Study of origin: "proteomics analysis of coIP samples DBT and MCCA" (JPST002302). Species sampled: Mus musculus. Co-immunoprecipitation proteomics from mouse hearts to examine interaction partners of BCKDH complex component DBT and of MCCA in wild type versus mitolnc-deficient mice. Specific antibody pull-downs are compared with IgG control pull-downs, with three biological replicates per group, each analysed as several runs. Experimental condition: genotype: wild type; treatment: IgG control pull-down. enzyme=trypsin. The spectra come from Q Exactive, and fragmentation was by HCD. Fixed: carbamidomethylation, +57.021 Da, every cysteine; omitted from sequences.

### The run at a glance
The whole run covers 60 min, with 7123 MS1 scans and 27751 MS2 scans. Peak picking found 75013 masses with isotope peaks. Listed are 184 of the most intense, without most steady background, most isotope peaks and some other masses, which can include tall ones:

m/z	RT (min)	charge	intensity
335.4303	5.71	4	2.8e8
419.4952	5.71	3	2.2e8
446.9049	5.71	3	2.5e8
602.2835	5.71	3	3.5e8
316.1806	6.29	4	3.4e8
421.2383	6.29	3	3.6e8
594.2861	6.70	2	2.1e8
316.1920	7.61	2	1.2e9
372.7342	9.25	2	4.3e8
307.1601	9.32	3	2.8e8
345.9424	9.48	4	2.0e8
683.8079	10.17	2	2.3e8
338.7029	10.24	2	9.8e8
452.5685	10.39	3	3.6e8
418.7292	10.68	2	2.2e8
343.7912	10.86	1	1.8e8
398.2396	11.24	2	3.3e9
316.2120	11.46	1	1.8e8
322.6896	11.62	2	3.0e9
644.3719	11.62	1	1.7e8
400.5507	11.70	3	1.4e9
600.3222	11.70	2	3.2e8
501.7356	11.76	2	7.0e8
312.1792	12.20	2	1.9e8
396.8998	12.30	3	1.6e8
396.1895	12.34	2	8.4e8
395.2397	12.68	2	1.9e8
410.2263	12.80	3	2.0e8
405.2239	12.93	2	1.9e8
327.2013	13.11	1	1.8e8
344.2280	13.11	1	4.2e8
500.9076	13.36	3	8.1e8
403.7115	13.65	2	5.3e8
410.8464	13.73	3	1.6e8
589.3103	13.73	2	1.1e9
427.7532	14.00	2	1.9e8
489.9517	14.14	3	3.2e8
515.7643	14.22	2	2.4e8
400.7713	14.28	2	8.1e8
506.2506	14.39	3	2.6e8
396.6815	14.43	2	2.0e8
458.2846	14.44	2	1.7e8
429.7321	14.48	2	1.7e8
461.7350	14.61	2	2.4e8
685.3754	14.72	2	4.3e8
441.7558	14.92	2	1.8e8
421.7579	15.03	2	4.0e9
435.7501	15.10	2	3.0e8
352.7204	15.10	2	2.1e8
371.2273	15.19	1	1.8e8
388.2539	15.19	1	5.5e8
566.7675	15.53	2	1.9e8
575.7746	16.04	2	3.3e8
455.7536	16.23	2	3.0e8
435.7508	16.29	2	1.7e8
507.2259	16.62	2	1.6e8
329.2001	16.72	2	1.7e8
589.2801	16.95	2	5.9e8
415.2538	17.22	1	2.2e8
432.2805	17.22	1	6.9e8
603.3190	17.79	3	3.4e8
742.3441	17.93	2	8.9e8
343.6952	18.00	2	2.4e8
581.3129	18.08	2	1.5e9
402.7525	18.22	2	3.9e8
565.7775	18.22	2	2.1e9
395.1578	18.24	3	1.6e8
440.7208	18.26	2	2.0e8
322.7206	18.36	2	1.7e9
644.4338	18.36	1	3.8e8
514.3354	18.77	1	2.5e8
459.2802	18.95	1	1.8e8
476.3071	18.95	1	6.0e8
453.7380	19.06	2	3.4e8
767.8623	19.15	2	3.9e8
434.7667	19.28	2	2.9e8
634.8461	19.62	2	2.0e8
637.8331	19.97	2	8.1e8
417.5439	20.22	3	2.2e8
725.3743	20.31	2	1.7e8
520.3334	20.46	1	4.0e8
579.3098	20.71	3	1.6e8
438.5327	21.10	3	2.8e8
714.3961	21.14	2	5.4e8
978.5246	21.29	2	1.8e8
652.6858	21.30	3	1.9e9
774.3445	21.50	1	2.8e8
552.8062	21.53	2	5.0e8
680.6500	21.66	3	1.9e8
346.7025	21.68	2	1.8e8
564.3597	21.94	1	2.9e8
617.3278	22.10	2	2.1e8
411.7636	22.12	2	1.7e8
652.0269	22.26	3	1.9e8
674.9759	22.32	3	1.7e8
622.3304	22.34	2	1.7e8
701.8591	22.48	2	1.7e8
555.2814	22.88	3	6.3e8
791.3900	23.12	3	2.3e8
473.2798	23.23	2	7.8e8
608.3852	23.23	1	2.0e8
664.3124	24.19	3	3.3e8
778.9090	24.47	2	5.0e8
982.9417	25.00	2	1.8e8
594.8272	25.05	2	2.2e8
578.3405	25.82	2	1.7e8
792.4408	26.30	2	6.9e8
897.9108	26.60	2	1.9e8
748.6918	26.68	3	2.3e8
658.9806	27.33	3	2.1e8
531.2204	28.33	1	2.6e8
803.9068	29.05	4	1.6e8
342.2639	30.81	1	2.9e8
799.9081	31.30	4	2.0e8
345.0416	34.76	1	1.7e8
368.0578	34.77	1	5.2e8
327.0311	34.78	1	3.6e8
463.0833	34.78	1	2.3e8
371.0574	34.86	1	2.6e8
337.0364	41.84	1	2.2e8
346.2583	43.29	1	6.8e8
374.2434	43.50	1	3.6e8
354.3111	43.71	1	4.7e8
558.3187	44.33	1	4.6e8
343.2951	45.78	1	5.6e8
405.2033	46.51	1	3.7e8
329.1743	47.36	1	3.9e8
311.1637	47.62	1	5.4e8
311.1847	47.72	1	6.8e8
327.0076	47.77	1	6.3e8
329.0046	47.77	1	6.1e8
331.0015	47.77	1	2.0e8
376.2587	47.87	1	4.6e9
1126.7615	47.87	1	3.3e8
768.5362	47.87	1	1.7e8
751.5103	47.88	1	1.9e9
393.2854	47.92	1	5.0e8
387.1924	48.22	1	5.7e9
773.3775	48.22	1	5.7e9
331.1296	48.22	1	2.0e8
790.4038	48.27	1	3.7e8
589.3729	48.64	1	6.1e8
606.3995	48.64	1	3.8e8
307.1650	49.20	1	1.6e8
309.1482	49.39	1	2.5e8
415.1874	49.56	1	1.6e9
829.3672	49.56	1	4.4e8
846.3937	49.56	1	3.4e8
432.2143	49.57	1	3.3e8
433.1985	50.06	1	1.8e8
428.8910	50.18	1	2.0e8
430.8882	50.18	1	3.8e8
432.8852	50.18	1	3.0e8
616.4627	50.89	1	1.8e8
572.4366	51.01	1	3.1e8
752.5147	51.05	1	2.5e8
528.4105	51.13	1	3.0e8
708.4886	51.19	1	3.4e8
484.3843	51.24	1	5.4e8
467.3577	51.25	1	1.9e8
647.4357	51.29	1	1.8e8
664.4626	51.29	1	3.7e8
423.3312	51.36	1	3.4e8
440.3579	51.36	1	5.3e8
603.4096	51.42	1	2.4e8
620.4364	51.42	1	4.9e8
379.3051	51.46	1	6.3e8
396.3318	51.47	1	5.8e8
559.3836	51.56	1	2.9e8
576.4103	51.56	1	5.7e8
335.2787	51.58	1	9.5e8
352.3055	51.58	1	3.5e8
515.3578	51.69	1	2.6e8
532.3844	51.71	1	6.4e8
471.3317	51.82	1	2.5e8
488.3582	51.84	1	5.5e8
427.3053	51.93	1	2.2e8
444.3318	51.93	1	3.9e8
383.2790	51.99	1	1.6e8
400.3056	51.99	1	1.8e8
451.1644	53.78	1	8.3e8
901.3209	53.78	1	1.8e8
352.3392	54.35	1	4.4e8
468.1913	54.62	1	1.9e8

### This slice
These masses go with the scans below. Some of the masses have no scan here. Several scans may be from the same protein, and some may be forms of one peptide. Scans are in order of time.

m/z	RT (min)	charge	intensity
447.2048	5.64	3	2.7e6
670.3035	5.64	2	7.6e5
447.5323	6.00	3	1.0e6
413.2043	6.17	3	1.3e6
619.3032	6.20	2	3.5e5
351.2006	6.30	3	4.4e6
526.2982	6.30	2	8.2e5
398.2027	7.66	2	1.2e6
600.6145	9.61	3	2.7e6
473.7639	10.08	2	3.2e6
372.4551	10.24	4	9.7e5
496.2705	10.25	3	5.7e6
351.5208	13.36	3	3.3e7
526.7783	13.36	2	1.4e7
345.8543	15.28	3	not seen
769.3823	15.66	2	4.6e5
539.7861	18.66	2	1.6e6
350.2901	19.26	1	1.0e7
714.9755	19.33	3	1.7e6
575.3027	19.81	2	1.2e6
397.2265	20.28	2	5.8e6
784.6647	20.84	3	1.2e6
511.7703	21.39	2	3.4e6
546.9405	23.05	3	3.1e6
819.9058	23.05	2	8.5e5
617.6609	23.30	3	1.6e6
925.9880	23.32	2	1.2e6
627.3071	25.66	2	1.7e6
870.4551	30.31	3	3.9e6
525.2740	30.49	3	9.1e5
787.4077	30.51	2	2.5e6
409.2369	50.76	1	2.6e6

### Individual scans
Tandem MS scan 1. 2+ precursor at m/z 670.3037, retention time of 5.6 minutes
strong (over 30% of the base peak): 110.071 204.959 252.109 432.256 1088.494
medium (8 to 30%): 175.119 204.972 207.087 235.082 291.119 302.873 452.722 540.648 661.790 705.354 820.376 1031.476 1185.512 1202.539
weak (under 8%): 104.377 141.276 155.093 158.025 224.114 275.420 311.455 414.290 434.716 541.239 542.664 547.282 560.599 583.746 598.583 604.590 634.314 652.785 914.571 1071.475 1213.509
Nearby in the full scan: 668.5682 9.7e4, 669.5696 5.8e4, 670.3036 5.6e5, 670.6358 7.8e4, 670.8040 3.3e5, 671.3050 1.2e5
Interpretation: HNGPNDASDGTVR (99%)
Source protein: Heterogeneous nuclear ribonucleoprotein H3 (Hnrnph3, D3Z3N4)
Peak identities: y1 = 175.12 | y4 = 432.26 | y5 = 547.28 | y6 = 634.31 | y7 = 705.35 | y8 = 820.38 | y10 = 1031.48 | y11 = 1088.49 | y12 = 1202.54 | b2 = 252.11 | y11-NH3 = 1071.48 | y12-NH3 = 1185.51 | b2-NH3 = 235.08 | b3-H2O = 291.12 | a2 = 224.11 | precursor-NH3²⁺ = 661.79 | imm(H) = 110.07

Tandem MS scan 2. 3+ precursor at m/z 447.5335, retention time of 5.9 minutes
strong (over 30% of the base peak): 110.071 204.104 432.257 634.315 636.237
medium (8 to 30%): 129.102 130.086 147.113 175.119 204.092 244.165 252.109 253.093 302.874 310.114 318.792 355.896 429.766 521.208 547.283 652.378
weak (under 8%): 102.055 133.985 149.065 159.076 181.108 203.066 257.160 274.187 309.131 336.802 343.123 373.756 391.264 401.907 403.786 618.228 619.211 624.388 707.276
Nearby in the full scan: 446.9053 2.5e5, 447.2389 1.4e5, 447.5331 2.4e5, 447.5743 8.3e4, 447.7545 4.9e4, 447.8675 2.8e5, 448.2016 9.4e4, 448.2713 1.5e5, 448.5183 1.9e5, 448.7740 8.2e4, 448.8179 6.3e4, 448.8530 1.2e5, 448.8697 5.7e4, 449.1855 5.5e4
Against scan 1, the neutral mass is about 0.99 Da heavier. The peaks in common include scan 1's y1, y4, y5 and y6. Shifted by that mass: that scan's b2 to 253.09.
Interpretation: HN[+0.9840]GPNDASDGTVR (65%) / HNGPN[+0.9840]DASDGTVR (30%)
Source protein: Heterogeneous nuclear ribonucleoprotein H3 (Hnrnph3, D3Z3N4)
Peak identities for the leading candidate: y1 = 175.12 | y2 = 274.19 | y4 = 432.26 | y5 = 547.28 | y6 = 634.32 | b2 = 253.09 | b3 = 310.11 | b5 = 521.21 | b6 = 636.24 | b7 = 707.28 | y2-NH3 = 257.16 | b6-H2O = 618.23 | b6-NH3 = 619.21 | internal-AS = 159.08 | internal-SD = 203.07 | imm(H) = 110.07

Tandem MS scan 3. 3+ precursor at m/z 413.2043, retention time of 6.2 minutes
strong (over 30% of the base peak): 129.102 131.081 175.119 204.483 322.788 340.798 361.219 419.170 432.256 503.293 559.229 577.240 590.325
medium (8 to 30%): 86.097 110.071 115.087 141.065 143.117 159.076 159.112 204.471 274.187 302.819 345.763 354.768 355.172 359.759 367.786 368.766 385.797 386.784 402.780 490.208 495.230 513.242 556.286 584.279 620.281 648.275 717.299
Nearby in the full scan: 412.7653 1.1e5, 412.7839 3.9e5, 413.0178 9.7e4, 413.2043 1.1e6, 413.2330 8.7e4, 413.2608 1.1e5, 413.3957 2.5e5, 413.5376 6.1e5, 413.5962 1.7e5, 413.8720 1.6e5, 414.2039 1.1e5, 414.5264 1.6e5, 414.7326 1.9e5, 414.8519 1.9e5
Interpretation: RM[+15.9949]DASASAASVR (99%)
Source protein: Aflatoxin B1 aldehyde reductase member 2 (Akr7a2, Q8CG76)
Peak identities: y1 = 175.12 | y2 = 274.19 | y3 = 361.22 | y4 = 432.26 | y5 = 503.29 | y6 = 590.33 | b3 = 419.17 | b4 = 490.21 | b5 = 577.24 | b6 = 648.28 | b3-CH4SO = 355.17 | b5-CH4SO = 513.24 | b5-H2O = 559.23 | b6-CH4SO = 584.28 | b7-H2O = 717.30 | a6 = 620.28 | internal-AS-CO = 131.08 | internal-AS-H2O = 141.07 | internal-AS = 159.08

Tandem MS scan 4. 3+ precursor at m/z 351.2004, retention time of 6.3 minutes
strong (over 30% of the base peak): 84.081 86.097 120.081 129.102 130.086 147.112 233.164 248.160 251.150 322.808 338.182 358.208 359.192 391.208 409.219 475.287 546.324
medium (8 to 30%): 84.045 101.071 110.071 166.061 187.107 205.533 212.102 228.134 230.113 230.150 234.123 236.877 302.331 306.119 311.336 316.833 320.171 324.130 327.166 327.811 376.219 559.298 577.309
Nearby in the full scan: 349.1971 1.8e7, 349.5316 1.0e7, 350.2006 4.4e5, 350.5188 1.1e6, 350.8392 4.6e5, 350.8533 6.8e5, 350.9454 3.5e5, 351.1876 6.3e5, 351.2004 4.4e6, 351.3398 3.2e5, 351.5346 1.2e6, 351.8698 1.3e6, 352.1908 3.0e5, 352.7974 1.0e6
Interpretation: LHSAPAVQTK (99%)
Source protein: Trifunctional enzyme subunit beta, mitochondrial (Hadhb, Q99JY0)
Peak identities: y1 = 147.11 | y2 = 248.16 | y3 = 376.22 | y4 = 475.29 | y5 = 546.32 | b2 = 251.15 | b3 = 338.18 | b4 = 409.22 | b6 = 577.31 | y1-H2O = 129.10 | y1-NH3 = 130.09 | y2-H2O = 230.15 | y3-H2O = 358.21 | y3-NH3 = 359.19 | b3-H2O = 320.17 | b4-H2O = 391.21 | b6-H2O = 559.30 | internal-QT-H2O = 212.10 | internal-VQ = 228.13 | internal-QT = 230.11 | internal-SAPA = 327.17 | imm(Q-NH3) = 84.05 | imm(K-NH3) = 84.08 | imm(L/I) = 86.10 | imm(Q) = 101.07 | imm(H) = 110.07

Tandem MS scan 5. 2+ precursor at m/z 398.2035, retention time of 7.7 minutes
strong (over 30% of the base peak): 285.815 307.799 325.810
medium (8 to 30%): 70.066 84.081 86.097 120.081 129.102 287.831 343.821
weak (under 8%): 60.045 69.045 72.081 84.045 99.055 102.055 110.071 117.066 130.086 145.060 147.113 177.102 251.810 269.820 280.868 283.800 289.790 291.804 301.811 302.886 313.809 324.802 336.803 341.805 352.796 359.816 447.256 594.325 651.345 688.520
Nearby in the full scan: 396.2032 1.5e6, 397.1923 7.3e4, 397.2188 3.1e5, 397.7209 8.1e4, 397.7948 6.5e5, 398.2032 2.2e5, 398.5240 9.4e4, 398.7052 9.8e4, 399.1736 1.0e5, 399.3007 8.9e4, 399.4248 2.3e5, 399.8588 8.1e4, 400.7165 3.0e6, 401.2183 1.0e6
Interpretation: GSGFGAATK (90%)
Source protein: Inactive ADP-ribosyltransferase ARH2 (Adprhl1, Q8BGK2)
Peak identities: y1 = 147.11 | y5 = 447.26 | y6 = 594.33 | y7 = 651.35 | b2 = 145.06 | y1-H2O = 129.10 | y1-NH3 = 130.09 | a2 = 117.07 | imm(S) = 60.05 | imm(K-NH3) = 84.08 | imm(F) = 120.08

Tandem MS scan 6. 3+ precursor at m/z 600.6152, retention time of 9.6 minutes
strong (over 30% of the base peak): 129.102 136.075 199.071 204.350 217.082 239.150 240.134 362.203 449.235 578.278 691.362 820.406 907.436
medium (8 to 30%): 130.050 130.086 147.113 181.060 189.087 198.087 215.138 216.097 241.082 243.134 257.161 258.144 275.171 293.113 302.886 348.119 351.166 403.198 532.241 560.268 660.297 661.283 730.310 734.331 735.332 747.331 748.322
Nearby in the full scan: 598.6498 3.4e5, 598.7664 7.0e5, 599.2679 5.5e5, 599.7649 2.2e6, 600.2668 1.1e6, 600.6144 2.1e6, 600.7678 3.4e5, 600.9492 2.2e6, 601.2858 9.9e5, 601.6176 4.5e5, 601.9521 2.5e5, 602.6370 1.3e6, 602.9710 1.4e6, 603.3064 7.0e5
Interpretation: QKYEESQSELESSQK (99%)
Source protein: Myosin-6 (Myh6, Q02566) (or a close relative)
Peak identities: y1 = 147.11 | y2 = 275.17 | y3 = 362.20 | y4 = 449.24 | y5 = 578.28 | y6 = 691.36 | y7 = 820.41 | y8 = 907.44 | b2 = 257.16 | y1-H2O = 129.10 | y1-NH3 = 130.09 | y2-NH3 = 258.14 | y5-H2O = 560.27 | b2-H2O = 239.15 | b2-NH3 = 240.13 | b3-NH3 = 403.20 | b4-NH3 = 532.24 | b5-H2O = 660.30 | b5-NH3 = 661.28 | b6-H2O = 747.33 | internal-ES-CO = 189.09 | internal-SQ-H2O = 198.09 | internal-ES-H2O = 199.07 | internal-EL-CO = 215.14 | internal-SQ = 216.10 | internal-ES = 217.08 | internal-EL = 243.13 | internal-YE = 293.11 | imm(Y) = 136.08

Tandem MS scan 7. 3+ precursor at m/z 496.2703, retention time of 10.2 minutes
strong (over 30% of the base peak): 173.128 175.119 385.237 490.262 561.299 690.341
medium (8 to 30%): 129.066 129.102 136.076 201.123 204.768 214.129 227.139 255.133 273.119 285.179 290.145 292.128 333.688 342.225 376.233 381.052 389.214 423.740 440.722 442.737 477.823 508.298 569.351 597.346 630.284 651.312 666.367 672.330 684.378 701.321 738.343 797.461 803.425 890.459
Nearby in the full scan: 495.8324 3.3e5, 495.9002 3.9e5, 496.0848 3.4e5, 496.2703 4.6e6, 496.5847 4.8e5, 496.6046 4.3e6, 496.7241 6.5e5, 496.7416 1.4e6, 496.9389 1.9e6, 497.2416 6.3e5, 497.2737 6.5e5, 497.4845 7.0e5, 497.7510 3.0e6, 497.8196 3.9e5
Interpretation: GRKPSASLEATVDR (99%)
Source protein: Small ribosomal subunit protein mS31 (Mrps31, Q61733)
Peak identities: y1 = 175.12 | y2 = 290.15 | y3 = 389.21 | y4 = 490.26 | y5 = 561.30 | y6 = 690.34 | y7 = 803.43 | y8 = 890.46 | b2 = 214.13 | b3 = 342.23 | b6 = 597.35 | b7 = 684.38 | b8 = 797.46 | y2-NH3 = 273.12 | y6-H2O = 672.33 | b5-H2O = 508.30 | b7-H2O = 666.37 | b7-H2O²⁺ = 333.69 | a6 = 569.35 | internal-SL-CO = 173.13 | internal-SL = 201.12

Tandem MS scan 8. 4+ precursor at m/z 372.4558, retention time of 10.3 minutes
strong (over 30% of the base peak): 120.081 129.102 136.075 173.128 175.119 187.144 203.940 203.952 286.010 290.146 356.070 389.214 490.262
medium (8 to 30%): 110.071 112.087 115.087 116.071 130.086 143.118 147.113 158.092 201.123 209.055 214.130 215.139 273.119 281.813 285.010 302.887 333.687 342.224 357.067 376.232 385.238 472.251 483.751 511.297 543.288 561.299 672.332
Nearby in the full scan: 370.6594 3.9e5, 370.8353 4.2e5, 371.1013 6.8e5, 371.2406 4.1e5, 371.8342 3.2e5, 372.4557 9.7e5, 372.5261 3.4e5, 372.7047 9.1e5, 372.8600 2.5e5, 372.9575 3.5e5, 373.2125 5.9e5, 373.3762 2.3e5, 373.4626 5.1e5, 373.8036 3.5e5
Same neutral mass as scan 7, in a different charge state and at about the same time. Shared peaks include scan 7's b2, b3, y1, y2, y3, y4 and y5.
Interpretation: GRKPSASLEATVDR (99%)
Source protein: Small ribosomal subunit protein mS31 (Mrps31, Q61733)
Peak identities: y1 = 175.12 | y2 = 290.15 | y3 = 389.21 | y4 = 490.26 | y5 = 561.30 | b2 = 214.13 | b3 = 342.22 | y1-NH3 = 158.09 | y2-NH3 = 273.12 | y4-H2O = 472.25 | y5-H2O = 543.29 | y6-H2O = 672.33 | b7-H2O²⁺ = 333.69 | imm(R-NH3) = 112.09

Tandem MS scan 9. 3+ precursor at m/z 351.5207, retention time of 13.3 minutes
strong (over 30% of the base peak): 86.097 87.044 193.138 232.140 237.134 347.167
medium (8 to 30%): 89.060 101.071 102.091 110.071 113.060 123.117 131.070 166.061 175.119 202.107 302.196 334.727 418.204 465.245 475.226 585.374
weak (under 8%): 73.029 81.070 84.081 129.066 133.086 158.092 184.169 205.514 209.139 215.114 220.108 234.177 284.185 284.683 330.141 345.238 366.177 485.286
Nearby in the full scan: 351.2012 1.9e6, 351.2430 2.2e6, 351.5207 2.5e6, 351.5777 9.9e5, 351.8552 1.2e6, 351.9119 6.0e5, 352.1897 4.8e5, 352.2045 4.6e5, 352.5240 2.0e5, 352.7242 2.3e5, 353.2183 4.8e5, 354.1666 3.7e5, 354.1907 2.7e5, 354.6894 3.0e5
Interpretation: VHIDIGADGR (99%)
Source protein: Heterogeneous nuclear ribonucleoprotein H3 (Hnrnph3, D3Z3N4)
Peak identities: y1 = 175.12 | y2 = 232.14 | y3 = 347.17 | y4 = 418.20 | y5 = 475.23 | b2 = 237.13 | b4 = 465.25 | y1-NH3 = 158.09 | y2-NH3 = 215.11 | y3-NH3 = 330.14 | a2 = 209.14 | internal-GA-CO = 101.07 | internal-GA = 129.07 | internal-HID = 366.18 | imm(L/I) = 86.10 | imm(H) = 110.07

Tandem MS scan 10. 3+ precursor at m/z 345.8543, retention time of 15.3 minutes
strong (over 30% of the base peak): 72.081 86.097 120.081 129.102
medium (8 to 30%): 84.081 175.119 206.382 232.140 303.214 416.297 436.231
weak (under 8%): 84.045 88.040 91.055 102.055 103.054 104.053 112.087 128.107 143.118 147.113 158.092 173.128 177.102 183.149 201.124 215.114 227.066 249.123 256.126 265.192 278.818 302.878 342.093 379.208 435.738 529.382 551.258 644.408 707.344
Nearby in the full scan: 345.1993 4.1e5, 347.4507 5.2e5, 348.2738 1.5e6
Interpretation: FEDDLIKR (99%)
Source protein: Kynurenine/alpha-aminoadipate aminotransferase, mitochondrial (Aadat, Q9WVM8)
Peak identities: y1 = 175.12 | y2 = 303.21 | y3 = 416.30 | y4 = 529.38 | y4²⁺ = 265.19 | y5 = 644.41 | y1-NH3 = 158.09 | y7-H2O²⁺ = 435.74 | y7-NH3²⁺ = 436.23 | a2 = 249.12 | imm(E-H2O) = 84.05 | imm(K-NH3) = 84.08 | imm(L/I) = 86.10 | imm(D) = 88.04 | imm(E) = 102.06 | imm(R-NH3) = 112.09 | imm(F) = 120.08

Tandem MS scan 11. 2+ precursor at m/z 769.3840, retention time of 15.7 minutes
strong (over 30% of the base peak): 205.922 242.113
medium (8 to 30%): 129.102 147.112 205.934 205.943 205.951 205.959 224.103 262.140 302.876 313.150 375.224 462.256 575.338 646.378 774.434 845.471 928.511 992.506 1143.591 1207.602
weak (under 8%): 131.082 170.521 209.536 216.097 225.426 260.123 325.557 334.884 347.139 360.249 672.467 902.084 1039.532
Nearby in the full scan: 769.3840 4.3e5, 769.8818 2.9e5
Interpretation: GTTASQM[+15.9949]AQALSLDK (99%)
Source protein: a variant or close relative of SPI3C (Serpinb6c, Q8VHQ0)
Peak identities: y1 = 147.11 | y2 = 262.14 | y3 = 375.22 | y4 = 462.26 | y5 = 575.34 | y6 = 646.38 | y7 = 774.43 | y8 = 845.47 | y9 = 992.51 | y11 = 1207.60 | b3 = 260.12 | y1-H2O = 129.10 | y9-CH4SO = 928.51 | y11-CH4SO = 1143.59 | b3-H2O = 242.11 | b4-H2O = 313.15 | a2 = 131.08 | internal-SQ = 216.10 | internal-QM[+15.9949]A = 347.14

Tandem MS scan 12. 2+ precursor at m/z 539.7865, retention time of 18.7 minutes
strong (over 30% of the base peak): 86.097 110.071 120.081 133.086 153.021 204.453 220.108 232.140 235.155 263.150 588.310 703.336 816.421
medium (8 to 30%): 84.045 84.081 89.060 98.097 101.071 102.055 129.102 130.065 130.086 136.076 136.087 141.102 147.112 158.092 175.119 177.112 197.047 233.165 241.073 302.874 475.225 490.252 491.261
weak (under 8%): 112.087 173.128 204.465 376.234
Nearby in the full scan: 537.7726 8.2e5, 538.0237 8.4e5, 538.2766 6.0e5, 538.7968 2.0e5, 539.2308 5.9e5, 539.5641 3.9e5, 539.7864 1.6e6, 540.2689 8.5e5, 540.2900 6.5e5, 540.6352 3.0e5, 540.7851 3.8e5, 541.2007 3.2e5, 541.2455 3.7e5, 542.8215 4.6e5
Against scan 9, the neutral mass is about 26.02 Da heavier. The peaks in common include scan 9's y1, y2 and y5. Moved by the same mass: scan 9's b2 to 263.15, b4 to 491.26.
Interpretation: [+26.0157]-VHIDIGADGR (80%) / none of these (20%)
Source protein: Heterogeneous nuclear ribonucleoprotein H3 (Hnrnph3, D3Z3N4), if the peptide is right
Peak identities: y1 = 175.12 | y2 = 232.14 | y5 = 475.23 | y6 = 588.31 | y7 = 703.34 | y8 = 816.42 | b2 = 263.15 | b3 = 376.23 | b4 = 491.26 | y1-NH3 = 158.09 | a1 = 98.10 | a2 = 235.16 | imm(L/I) = 86.10 | imm(H) = 110.07 | imm(R-NH3) = 112.09

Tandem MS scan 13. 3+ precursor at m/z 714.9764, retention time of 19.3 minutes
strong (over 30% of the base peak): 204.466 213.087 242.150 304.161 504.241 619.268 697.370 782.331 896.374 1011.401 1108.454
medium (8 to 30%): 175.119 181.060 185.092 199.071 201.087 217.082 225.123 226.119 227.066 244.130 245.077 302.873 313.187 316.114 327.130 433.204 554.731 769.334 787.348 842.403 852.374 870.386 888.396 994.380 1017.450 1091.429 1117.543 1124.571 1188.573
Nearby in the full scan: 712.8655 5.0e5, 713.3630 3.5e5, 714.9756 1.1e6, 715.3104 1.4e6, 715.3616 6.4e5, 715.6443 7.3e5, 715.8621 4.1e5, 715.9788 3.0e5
Interpretation: EDAEDKVTFPDNYDAEER (99%)
Source protein: Inactive ADP-ribosyltransferase ARH2 (Adprhl1, Q8BGK2)
Peak identities: y1 = 175.12 | y2 = 304.16 | y3 = 433.20 | y4 = 504.24 | y5 = 619.27 | y6 = 782.33 | y7 = 896.37 | y8 = 1011.40 | y9 = 1108.45 | y9²⁺ = 554.73 | b2 = 245.08 | b3 = 316.11 | b7 = 787.35 | b8 = 888.40 | y8-NH3 = 994.38 | y9-NH3 = 1091.43 | b2-H2O = 227.07 | b7-H2O = 769.33 | b8-H2O = 870.39 | b9-H2O = 1017.45 | a2 = 217.08 | internal-PD-CO = 185.09 | internal-AE = 201.09 | internal-PD = 213.09 | internal-DK = 244.13 | internal-PDN = 327.13

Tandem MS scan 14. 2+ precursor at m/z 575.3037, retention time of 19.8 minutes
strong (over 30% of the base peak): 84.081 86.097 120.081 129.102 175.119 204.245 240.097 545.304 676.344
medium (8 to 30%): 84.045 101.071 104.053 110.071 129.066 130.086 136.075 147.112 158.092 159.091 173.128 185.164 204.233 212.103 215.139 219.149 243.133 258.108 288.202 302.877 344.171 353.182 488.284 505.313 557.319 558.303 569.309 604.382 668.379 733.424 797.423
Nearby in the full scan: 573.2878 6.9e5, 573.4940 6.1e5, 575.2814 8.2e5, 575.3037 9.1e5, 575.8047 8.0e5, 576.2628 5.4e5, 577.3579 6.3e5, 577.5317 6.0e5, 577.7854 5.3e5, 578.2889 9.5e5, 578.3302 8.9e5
Interpretation: [-17.0265]-QQLEVFM[+15.9949]KK (99%)
Source protein: Betaine--homocysteine S-methyltransferase 1 (Bhmt, O35490)
Peak identities: y1 = 147.11 | y4 = 569.31 | y5 = 668.38 | y6 = 797.42 | b2 = 240.10 | b3 = 353.18 | y1-H2O = 129.10 | y1-NH3 = 130.09 | y4-CH4SO = 505.31 | y5-CH4SO = 604.38 | y6-CH4SO = 733.42 | a1 = 84.05 | a2 = 212.10 | imm(K-NH3) = 84.08 | imm(L/I) = 86.10 | imm(Q) = 101.07 | imm(M) = 104.05 | imm(F) = 120.08

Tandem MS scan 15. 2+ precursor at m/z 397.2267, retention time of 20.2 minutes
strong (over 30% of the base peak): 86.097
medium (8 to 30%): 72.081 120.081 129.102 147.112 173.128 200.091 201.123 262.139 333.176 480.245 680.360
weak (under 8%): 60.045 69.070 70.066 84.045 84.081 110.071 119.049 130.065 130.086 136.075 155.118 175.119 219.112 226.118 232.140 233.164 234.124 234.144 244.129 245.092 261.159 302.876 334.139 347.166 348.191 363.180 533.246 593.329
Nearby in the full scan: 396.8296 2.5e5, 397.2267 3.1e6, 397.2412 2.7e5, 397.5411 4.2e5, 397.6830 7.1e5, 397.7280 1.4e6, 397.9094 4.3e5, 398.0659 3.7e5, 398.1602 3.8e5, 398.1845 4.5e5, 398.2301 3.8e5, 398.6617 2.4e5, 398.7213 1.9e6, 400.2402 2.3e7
Interpretation: LSIFADK (99%)
Source protein: Small ribosomal subunit protein mS31 (Mrps31, Q61733)
Peak identities: y1 = 147.11 | y2 = 262.14 | y3 = 333.18 | y4 = 480.25 | y5 = 593.33 | y6 = 680.36 | b2 = 201.12 | y1-H2O = 129.10 | y1-NH3 = 130.09 | y2-H2O = 244.13 | a2 = 173.13 | internal-FA = 219.11 | internal-IF-CO = 233.16 | internal-IF = 261.16 | internal-FAD = 334.14 | internal-SIF = 348.19 | imm(S) = 60.05 | imm(K-NH3) = 84.08 | imm(L/I) = 86.10 | imm(F) = 120.08

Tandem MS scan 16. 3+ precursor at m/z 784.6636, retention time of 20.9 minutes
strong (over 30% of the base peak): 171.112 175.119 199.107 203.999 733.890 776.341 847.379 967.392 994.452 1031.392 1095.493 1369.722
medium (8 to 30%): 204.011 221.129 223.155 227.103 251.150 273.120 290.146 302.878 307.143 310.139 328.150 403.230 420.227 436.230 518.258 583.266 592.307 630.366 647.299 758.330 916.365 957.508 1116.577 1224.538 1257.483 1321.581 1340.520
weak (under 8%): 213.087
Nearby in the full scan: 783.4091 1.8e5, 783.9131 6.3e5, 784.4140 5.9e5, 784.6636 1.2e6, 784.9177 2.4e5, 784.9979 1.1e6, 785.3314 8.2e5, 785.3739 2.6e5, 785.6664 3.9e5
Interpretation: HLANM[+15.9949]M[+15.9949]GEDPETFAEEDIDR (99%)
Source protein: Small ribosomal subunit protein uS9m (Mrps9, Q9D7N3)
Peak identities: y1 = 175.12 | y2 = 290.15 | y3 = 403.23 | y4 = 518.26 | y5 = 647.30 | y6 = 776.34 | y7 = 847.38 | y8 = 994.45 | y9 = 1095.49 | y10 = 1224.54 | y11 = 1321.58 | b2 = 251.15 | b4 = 436.23 | b5 = 583.27 | b8 = 916.37 | b9 = 1031.39 | b11 = 1257.48 | y2-NH3 = 273.12 | y6-H2O = 758.33 | b9-CH4SO = 967.39 | b12-H2O = 1340.52 | a2 = 223.16 | internal-PE-CO = 199.11 | internal-DP = 213.09 | internal-PE = 227.10 | internal-PET-H2O = 310.14 | internal-PET = 328.15

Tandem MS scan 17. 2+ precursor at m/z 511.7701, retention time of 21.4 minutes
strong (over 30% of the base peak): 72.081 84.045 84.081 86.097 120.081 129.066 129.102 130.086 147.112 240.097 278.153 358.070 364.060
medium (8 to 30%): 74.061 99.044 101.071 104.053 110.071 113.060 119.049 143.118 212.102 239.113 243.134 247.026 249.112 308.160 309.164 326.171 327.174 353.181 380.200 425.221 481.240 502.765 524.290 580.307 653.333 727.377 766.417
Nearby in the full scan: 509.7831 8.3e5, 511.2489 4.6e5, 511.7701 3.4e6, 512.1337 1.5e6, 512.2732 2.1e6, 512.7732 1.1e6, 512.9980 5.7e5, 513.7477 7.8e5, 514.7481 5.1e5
Interpretation: QQLEVFMK (99%)
Source protein: Betaine--homocysteine S-methyltransferase 1 (Bhmt, O35490)
Peak identities: y1 = 147.11 | y2 = 278.15 | y3 = 425.22 | y4 = 524.29 | y5 = 653.33 | y5²⁺ = 327.17 | y6 = 766.42 | y1-H2O = 129.10 | y1-NH3 = 130.09 | b2-H2O = 239.11 | b2-NH3 = 240.10 | b3-NH3 = 353.18 | b4-H2O = 481.24 | b5-H2O = 580.31 | b6-H2O = 727.38 | a1 = 101.07 | precursor-H2O²⁺ = 502.77 | internal-LE = 243.13 | imm(V) = 72.08 | imm(E-H2O) = 84.05 | imm(K-NH3) = 84.08 | imm(L/I) = 86.10 | imm(M) = 104.05 | imm(F) = 120.08

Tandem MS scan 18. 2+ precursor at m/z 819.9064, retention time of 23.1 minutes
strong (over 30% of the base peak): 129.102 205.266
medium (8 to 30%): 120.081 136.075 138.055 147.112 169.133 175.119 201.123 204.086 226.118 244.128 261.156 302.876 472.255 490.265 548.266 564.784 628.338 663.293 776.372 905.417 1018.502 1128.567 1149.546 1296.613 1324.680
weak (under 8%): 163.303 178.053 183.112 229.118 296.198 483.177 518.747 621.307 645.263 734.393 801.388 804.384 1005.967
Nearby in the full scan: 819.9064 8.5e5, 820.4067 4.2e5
Interpretation: VDKFMIELDGTENK (99%)
Source protein: Beta-enolase (Eno3, P21550)
Peak identities: y1 = 147.11 | y2 = 261.16 | y5 = 548.27 | y6 = 663.29 | y7 = 776.37 | y8 = 905.42 | y9 = 1018.50 | y10 = 1149.55 | y11 = 1296.61 | b4 = 490.27 | b5 = 621.31 | b6 = 734.39 | y1-H2O = 129.10 | y2-NH3 = 244.13 | b4-H2O = 472.26 | imm(F) = 120.08

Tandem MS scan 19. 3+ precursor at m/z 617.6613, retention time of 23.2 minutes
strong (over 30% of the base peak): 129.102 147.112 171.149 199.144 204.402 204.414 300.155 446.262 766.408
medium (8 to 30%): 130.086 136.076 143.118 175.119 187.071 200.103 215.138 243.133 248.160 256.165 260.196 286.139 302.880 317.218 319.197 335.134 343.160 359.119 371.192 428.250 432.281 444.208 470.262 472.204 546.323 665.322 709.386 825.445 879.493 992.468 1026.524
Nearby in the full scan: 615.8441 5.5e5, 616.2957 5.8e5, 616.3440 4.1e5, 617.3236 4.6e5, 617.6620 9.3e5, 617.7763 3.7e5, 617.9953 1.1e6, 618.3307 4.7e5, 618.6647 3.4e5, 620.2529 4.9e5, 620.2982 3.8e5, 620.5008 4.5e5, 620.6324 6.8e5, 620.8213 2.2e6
Interpretation: VVGELAQQM[+15.9949]IGYNLATK (99%)
Source protein: Succinate--CoA ligase [GDP-forming] subunit beta, mitochondrial (Suclg2, Q9Z2I8)
Peak identities: y1 = 147.11 | y2 = 248.16 | y3 = 319.20 | y4 = 432.28 | y5 = 546.32 | y6 = 709.39 | y7 = 766.41 | y8 = 879.49 | y9 = 1026.52 | b2 = 199.14 | b3 = 256.17 | b8 = 825.45 | y1-H2O = 129.10 | y1-NH3 = 130.09 | a2 = 171.15 | internal-GE = 187.07 | internal-AQ = 200.10 | internal-EL-CO = 215.14 | internal-EL = 243.13 | internal-VGE = 286.14 | internal-GEL = 300.16 | internal-GYN = 335.13 | internal-GELA = 371.19 | imm(Y) = 136.08

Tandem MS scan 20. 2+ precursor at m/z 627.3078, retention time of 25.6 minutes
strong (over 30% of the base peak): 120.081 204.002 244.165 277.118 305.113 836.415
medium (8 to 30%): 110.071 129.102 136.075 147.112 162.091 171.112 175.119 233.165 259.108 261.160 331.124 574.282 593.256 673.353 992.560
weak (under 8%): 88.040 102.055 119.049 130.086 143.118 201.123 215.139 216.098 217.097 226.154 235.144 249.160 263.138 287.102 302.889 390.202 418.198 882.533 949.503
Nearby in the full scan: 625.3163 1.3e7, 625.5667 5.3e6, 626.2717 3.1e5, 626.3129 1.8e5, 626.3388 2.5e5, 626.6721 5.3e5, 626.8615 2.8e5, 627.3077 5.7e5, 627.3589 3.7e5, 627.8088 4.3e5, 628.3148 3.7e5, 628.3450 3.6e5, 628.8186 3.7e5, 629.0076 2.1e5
Interpretation: [+42.0106]-DFIYVSQDPK (75%) / none of these (25%)
Source protein: Trifunctional enzyme subunit beta, mitochondrial (Hadhb, Q99JY0), if the peptide is right
Peak identities: y1 = 147.11 | y2 = 244.17 | y5 = 574.28 | y6 = 673.35 | y7 = 836.42 | y8 = 949.50 | b2 = 305.11 | b3 = 418.20 | y1-H2O = 129.10 | y1-NH3 = 130.09 | y2-H2O = 226.15 | b2-H2O = 287.10 | a2 = 277.12 | a3 = 390.20 | internal-SQ = 216.10 | internal-FI-CO = 233.17 | internal-YV-CO = 235.14 | internal-FI = 261.16 | internal-YV = 263.14 | internal-SQD = 331.12 | imm(D) = 88.04 | imm(F) = 120.08 | imm(Y) = 136.08

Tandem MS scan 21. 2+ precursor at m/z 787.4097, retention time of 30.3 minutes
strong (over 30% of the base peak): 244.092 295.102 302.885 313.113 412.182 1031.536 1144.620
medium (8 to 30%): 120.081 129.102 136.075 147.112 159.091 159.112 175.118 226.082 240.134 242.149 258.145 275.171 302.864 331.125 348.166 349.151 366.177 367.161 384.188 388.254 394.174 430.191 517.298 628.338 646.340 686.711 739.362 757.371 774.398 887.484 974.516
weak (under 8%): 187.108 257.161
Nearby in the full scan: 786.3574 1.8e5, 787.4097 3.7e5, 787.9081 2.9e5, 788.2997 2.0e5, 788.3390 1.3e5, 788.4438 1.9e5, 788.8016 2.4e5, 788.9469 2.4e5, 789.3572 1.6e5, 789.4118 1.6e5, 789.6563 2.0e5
Interpretation: ENSVLGSIQEELQK (99%)
Source protein: Inactive ADP-ribosyltransferase ARH2 (Adprhl1, Q8BGK2)
Peak identities: y1 = 147.11 | y2 = 275.17 | y3 = 388.25 | y4 = 517.30 | y5 = 646.34 | y6 = 774.40 | y7 = 887.48 | y8 = 974.52 | y9 = 1031.54 | y10 = 1144.62 | b2 = 244.09 | b3 = 331.13 | b4 = 430.19 | y1-H2O = 129.10 | y2-H2O = 257.16 | y2-NH3 = 258.15 | y6-NH3 = 757.37 | b2-H2O = 226.08 | b3-H2O = 313.11 | b4-H2O = 412.18 | internal-SV-CO = 159.11 | internal-SV = 187.11 | internal-IQ = 242.15

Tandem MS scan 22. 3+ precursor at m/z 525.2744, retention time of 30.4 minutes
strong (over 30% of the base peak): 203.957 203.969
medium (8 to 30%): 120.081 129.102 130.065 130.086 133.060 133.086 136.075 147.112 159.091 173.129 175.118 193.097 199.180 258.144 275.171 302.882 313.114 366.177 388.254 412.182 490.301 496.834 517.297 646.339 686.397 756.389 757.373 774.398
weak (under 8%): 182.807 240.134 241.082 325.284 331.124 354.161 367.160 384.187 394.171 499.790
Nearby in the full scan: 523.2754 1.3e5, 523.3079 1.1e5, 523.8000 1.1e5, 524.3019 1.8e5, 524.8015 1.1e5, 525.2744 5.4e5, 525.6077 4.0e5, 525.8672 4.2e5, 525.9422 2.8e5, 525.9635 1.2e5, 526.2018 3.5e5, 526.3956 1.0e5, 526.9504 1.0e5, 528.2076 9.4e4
The same neutral mass as scan 21, at another charge and at about the same time. Shared peaks include that scan's b3, y1, y2, y3, y4, y5 and y6.
Interpretation: ENSVLGSIQEELQK (99%)
Source protein: Inactive ADP-ribosyltransferase ARH2 (Adprhl1, Q8BGK2)
Peak identities: y1 = 147.11 | y2 = 275.17 | y3 = 388.25 | y4 = 517.30 | y5 = 646.34 | y6 = 774.40 | b3 = 331.12 | y1-H2O = 129.10 | y1-NH3 = 130.09 | y2-NH3 = 258.14 | y6-H2O = 756.39 | y6-NH3 = 757.37 | b3-H2O = 313.11 | b4-H2O = 412.18

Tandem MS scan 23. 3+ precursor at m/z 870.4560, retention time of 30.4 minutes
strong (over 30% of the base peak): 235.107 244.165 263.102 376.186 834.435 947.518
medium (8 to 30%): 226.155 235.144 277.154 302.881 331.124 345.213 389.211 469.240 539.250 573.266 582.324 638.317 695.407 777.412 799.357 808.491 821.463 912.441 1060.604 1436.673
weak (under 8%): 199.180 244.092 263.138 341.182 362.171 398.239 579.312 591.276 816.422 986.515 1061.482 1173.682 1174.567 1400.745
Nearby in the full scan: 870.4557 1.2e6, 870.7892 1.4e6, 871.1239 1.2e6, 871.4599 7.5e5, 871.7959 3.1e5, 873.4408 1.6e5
Interpretation: DFIYVSQDPKDQLLLGPTYATPK (99%)
Source protein: Trifunctional enzyme subunit beta, mitochondrial (Hadhb, Q99JY0)
Peak identities: y2 = 244.17 | y3 = 345.21 | y5 = 579.31 | y7 = 777.41 | y7²⁺ = 389.21 | y8 = 834.44 | y9 = 947.52 | y10 = 1060.60 | y11 = 1173.68 | y15²⁺ = 821.46 | y18²⁺ = 986.52 | b2 = 263.10 | b3 = 376.19 | b4 = 539.25 | b5 = 638.32 | b12 = 1436.67 | y2-H2O = 226.16 | y4-H2O = 398.24 | y8-H2O = 816.42 | a2 = 235.11 | internal-YV-CO = 235.14 | internal-QD = 244.09 | internal-YV = 263.14 | internal-IY = 277.15 | internal-SQD = 331.12 | internal-DPK = 341.18 | internal-PTY = 362.17 | internal-QDPK = 469.24 | internal-PKDQL = 582.32 | internal-PKDQLL = 695.41

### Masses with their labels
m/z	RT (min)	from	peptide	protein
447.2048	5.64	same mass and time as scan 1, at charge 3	HNGPNDASDGTVR	Hnrnph3
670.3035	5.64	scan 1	HNGPNDASDGTVR	Hnrnph3
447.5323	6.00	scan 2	HN[+0.9840]GPNDASDGTVR (site uncertain)	Hnrnph3
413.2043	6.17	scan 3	RM[+15.9949]DASASAASVR	Akr7a2
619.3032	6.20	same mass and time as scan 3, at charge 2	RM[+15.9949]DASASAASVR	Akr7a2
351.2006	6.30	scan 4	LHSAPAVQTK	Hadhb
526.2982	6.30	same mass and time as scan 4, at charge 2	LHSAPAVQTK	Hadhb
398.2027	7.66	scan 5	GSGFGAATK	Adprhl1
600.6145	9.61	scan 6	QKYEESQSELESSQK	Myh6 (or a close relative)
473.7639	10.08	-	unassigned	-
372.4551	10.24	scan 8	GRKPSASLEATVDR	Mrps31
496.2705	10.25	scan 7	GRKPSASLEATVDR	Mrps31
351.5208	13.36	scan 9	VHIDIGADGR	Hnrnph3
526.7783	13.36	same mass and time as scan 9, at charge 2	VHIDIGADGR	Hnrnph3
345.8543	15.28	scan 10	FEDDLIKR	Aadat
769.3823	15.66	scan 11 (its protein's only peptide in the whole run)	GTTASQM[+15.9949]AQALSLDK	a variant or close relative of Serpinb6c (rests on one peptide)
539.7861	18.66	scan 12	[+26.0157]-VHIDIGADGR (uncertain)	Hnrnph3, if the peptide is right
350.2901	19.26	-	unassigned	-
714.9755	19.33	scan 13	EDAEDKVTFPDNYDAEER	Adprhl1
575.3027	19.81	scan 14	[-17.0265]-QQLEVFM[+15.9949]KK	Bhmt
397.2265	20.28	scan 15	LSIFADK	Mrps31
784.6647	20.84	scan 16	HLANM[+15.9949]M[+15.9949]GEDPETFAEEDIDR	Mrps9
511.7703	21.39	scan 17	QQLEVFMK	Bhmt
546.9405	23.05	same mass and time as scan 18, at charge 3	VDKFMIELDGTENK	Eno3
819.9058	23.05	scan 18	VDKFMIELDGTENK	Eno3
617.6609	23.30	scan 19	VVGELAQQM[+15.9949]IGYNLATK	Suclg2
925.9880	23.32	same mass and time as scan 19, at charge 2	VVGELAQQM[+15.9949]IGYNLATK	Suclg2
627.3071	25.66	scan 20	[+42.0106]-DFIYVSQDPK (uncertain)	Hadhb, if the peptide is right
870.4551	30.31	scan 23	DFIYVSQDPKDQLLLGPTYATPK	Hadhb
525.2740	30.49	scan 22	ENSVLGSIQEELQK	Adprhl1
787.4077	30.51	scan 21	ENSVLGSIQEELQK	Adprhl1
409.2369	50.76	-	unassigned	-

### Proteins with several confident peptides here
- Scans 1, 2 and 9: 2 peptides of Heterogeneous nuclear ribonucleoprotein H3 (Hnrnph3, D3Z3N4). These scans cover residues 7-19 and 223-232 of its 346 residues. Scan 12 may belong here too.
- Scans 4 and 23: 2 peptides of Trifunctional enzyme subunit beta, mitochondrial (Hadhb, Q99JY0). These scans cover residues 33-42 and 340-362 of its 475 residues. Scan 20 may belong here too.
- Scans 5, 13, 21 and 22: 3 peptides of Inactive ADP-ribosyltransferase ARH2 (Adprhl1, Q8BGK2). These scans cover residues 25-38, 126-134 and 238-255 of its 353 residues.
- Scans 7, 8 and 15: 2 peptides of Small ribosomal subunit protein mS31 (Mrps31, Q61733). These scans cover residues 111-124 and 245-251 of its 384 residues.
- Scans 14 and 17: 2 peptides of Betaine--homocysteine S-methyltransferase 1 (Bhmt, O35490). These scans cover residues 143-151 of its 407 residues.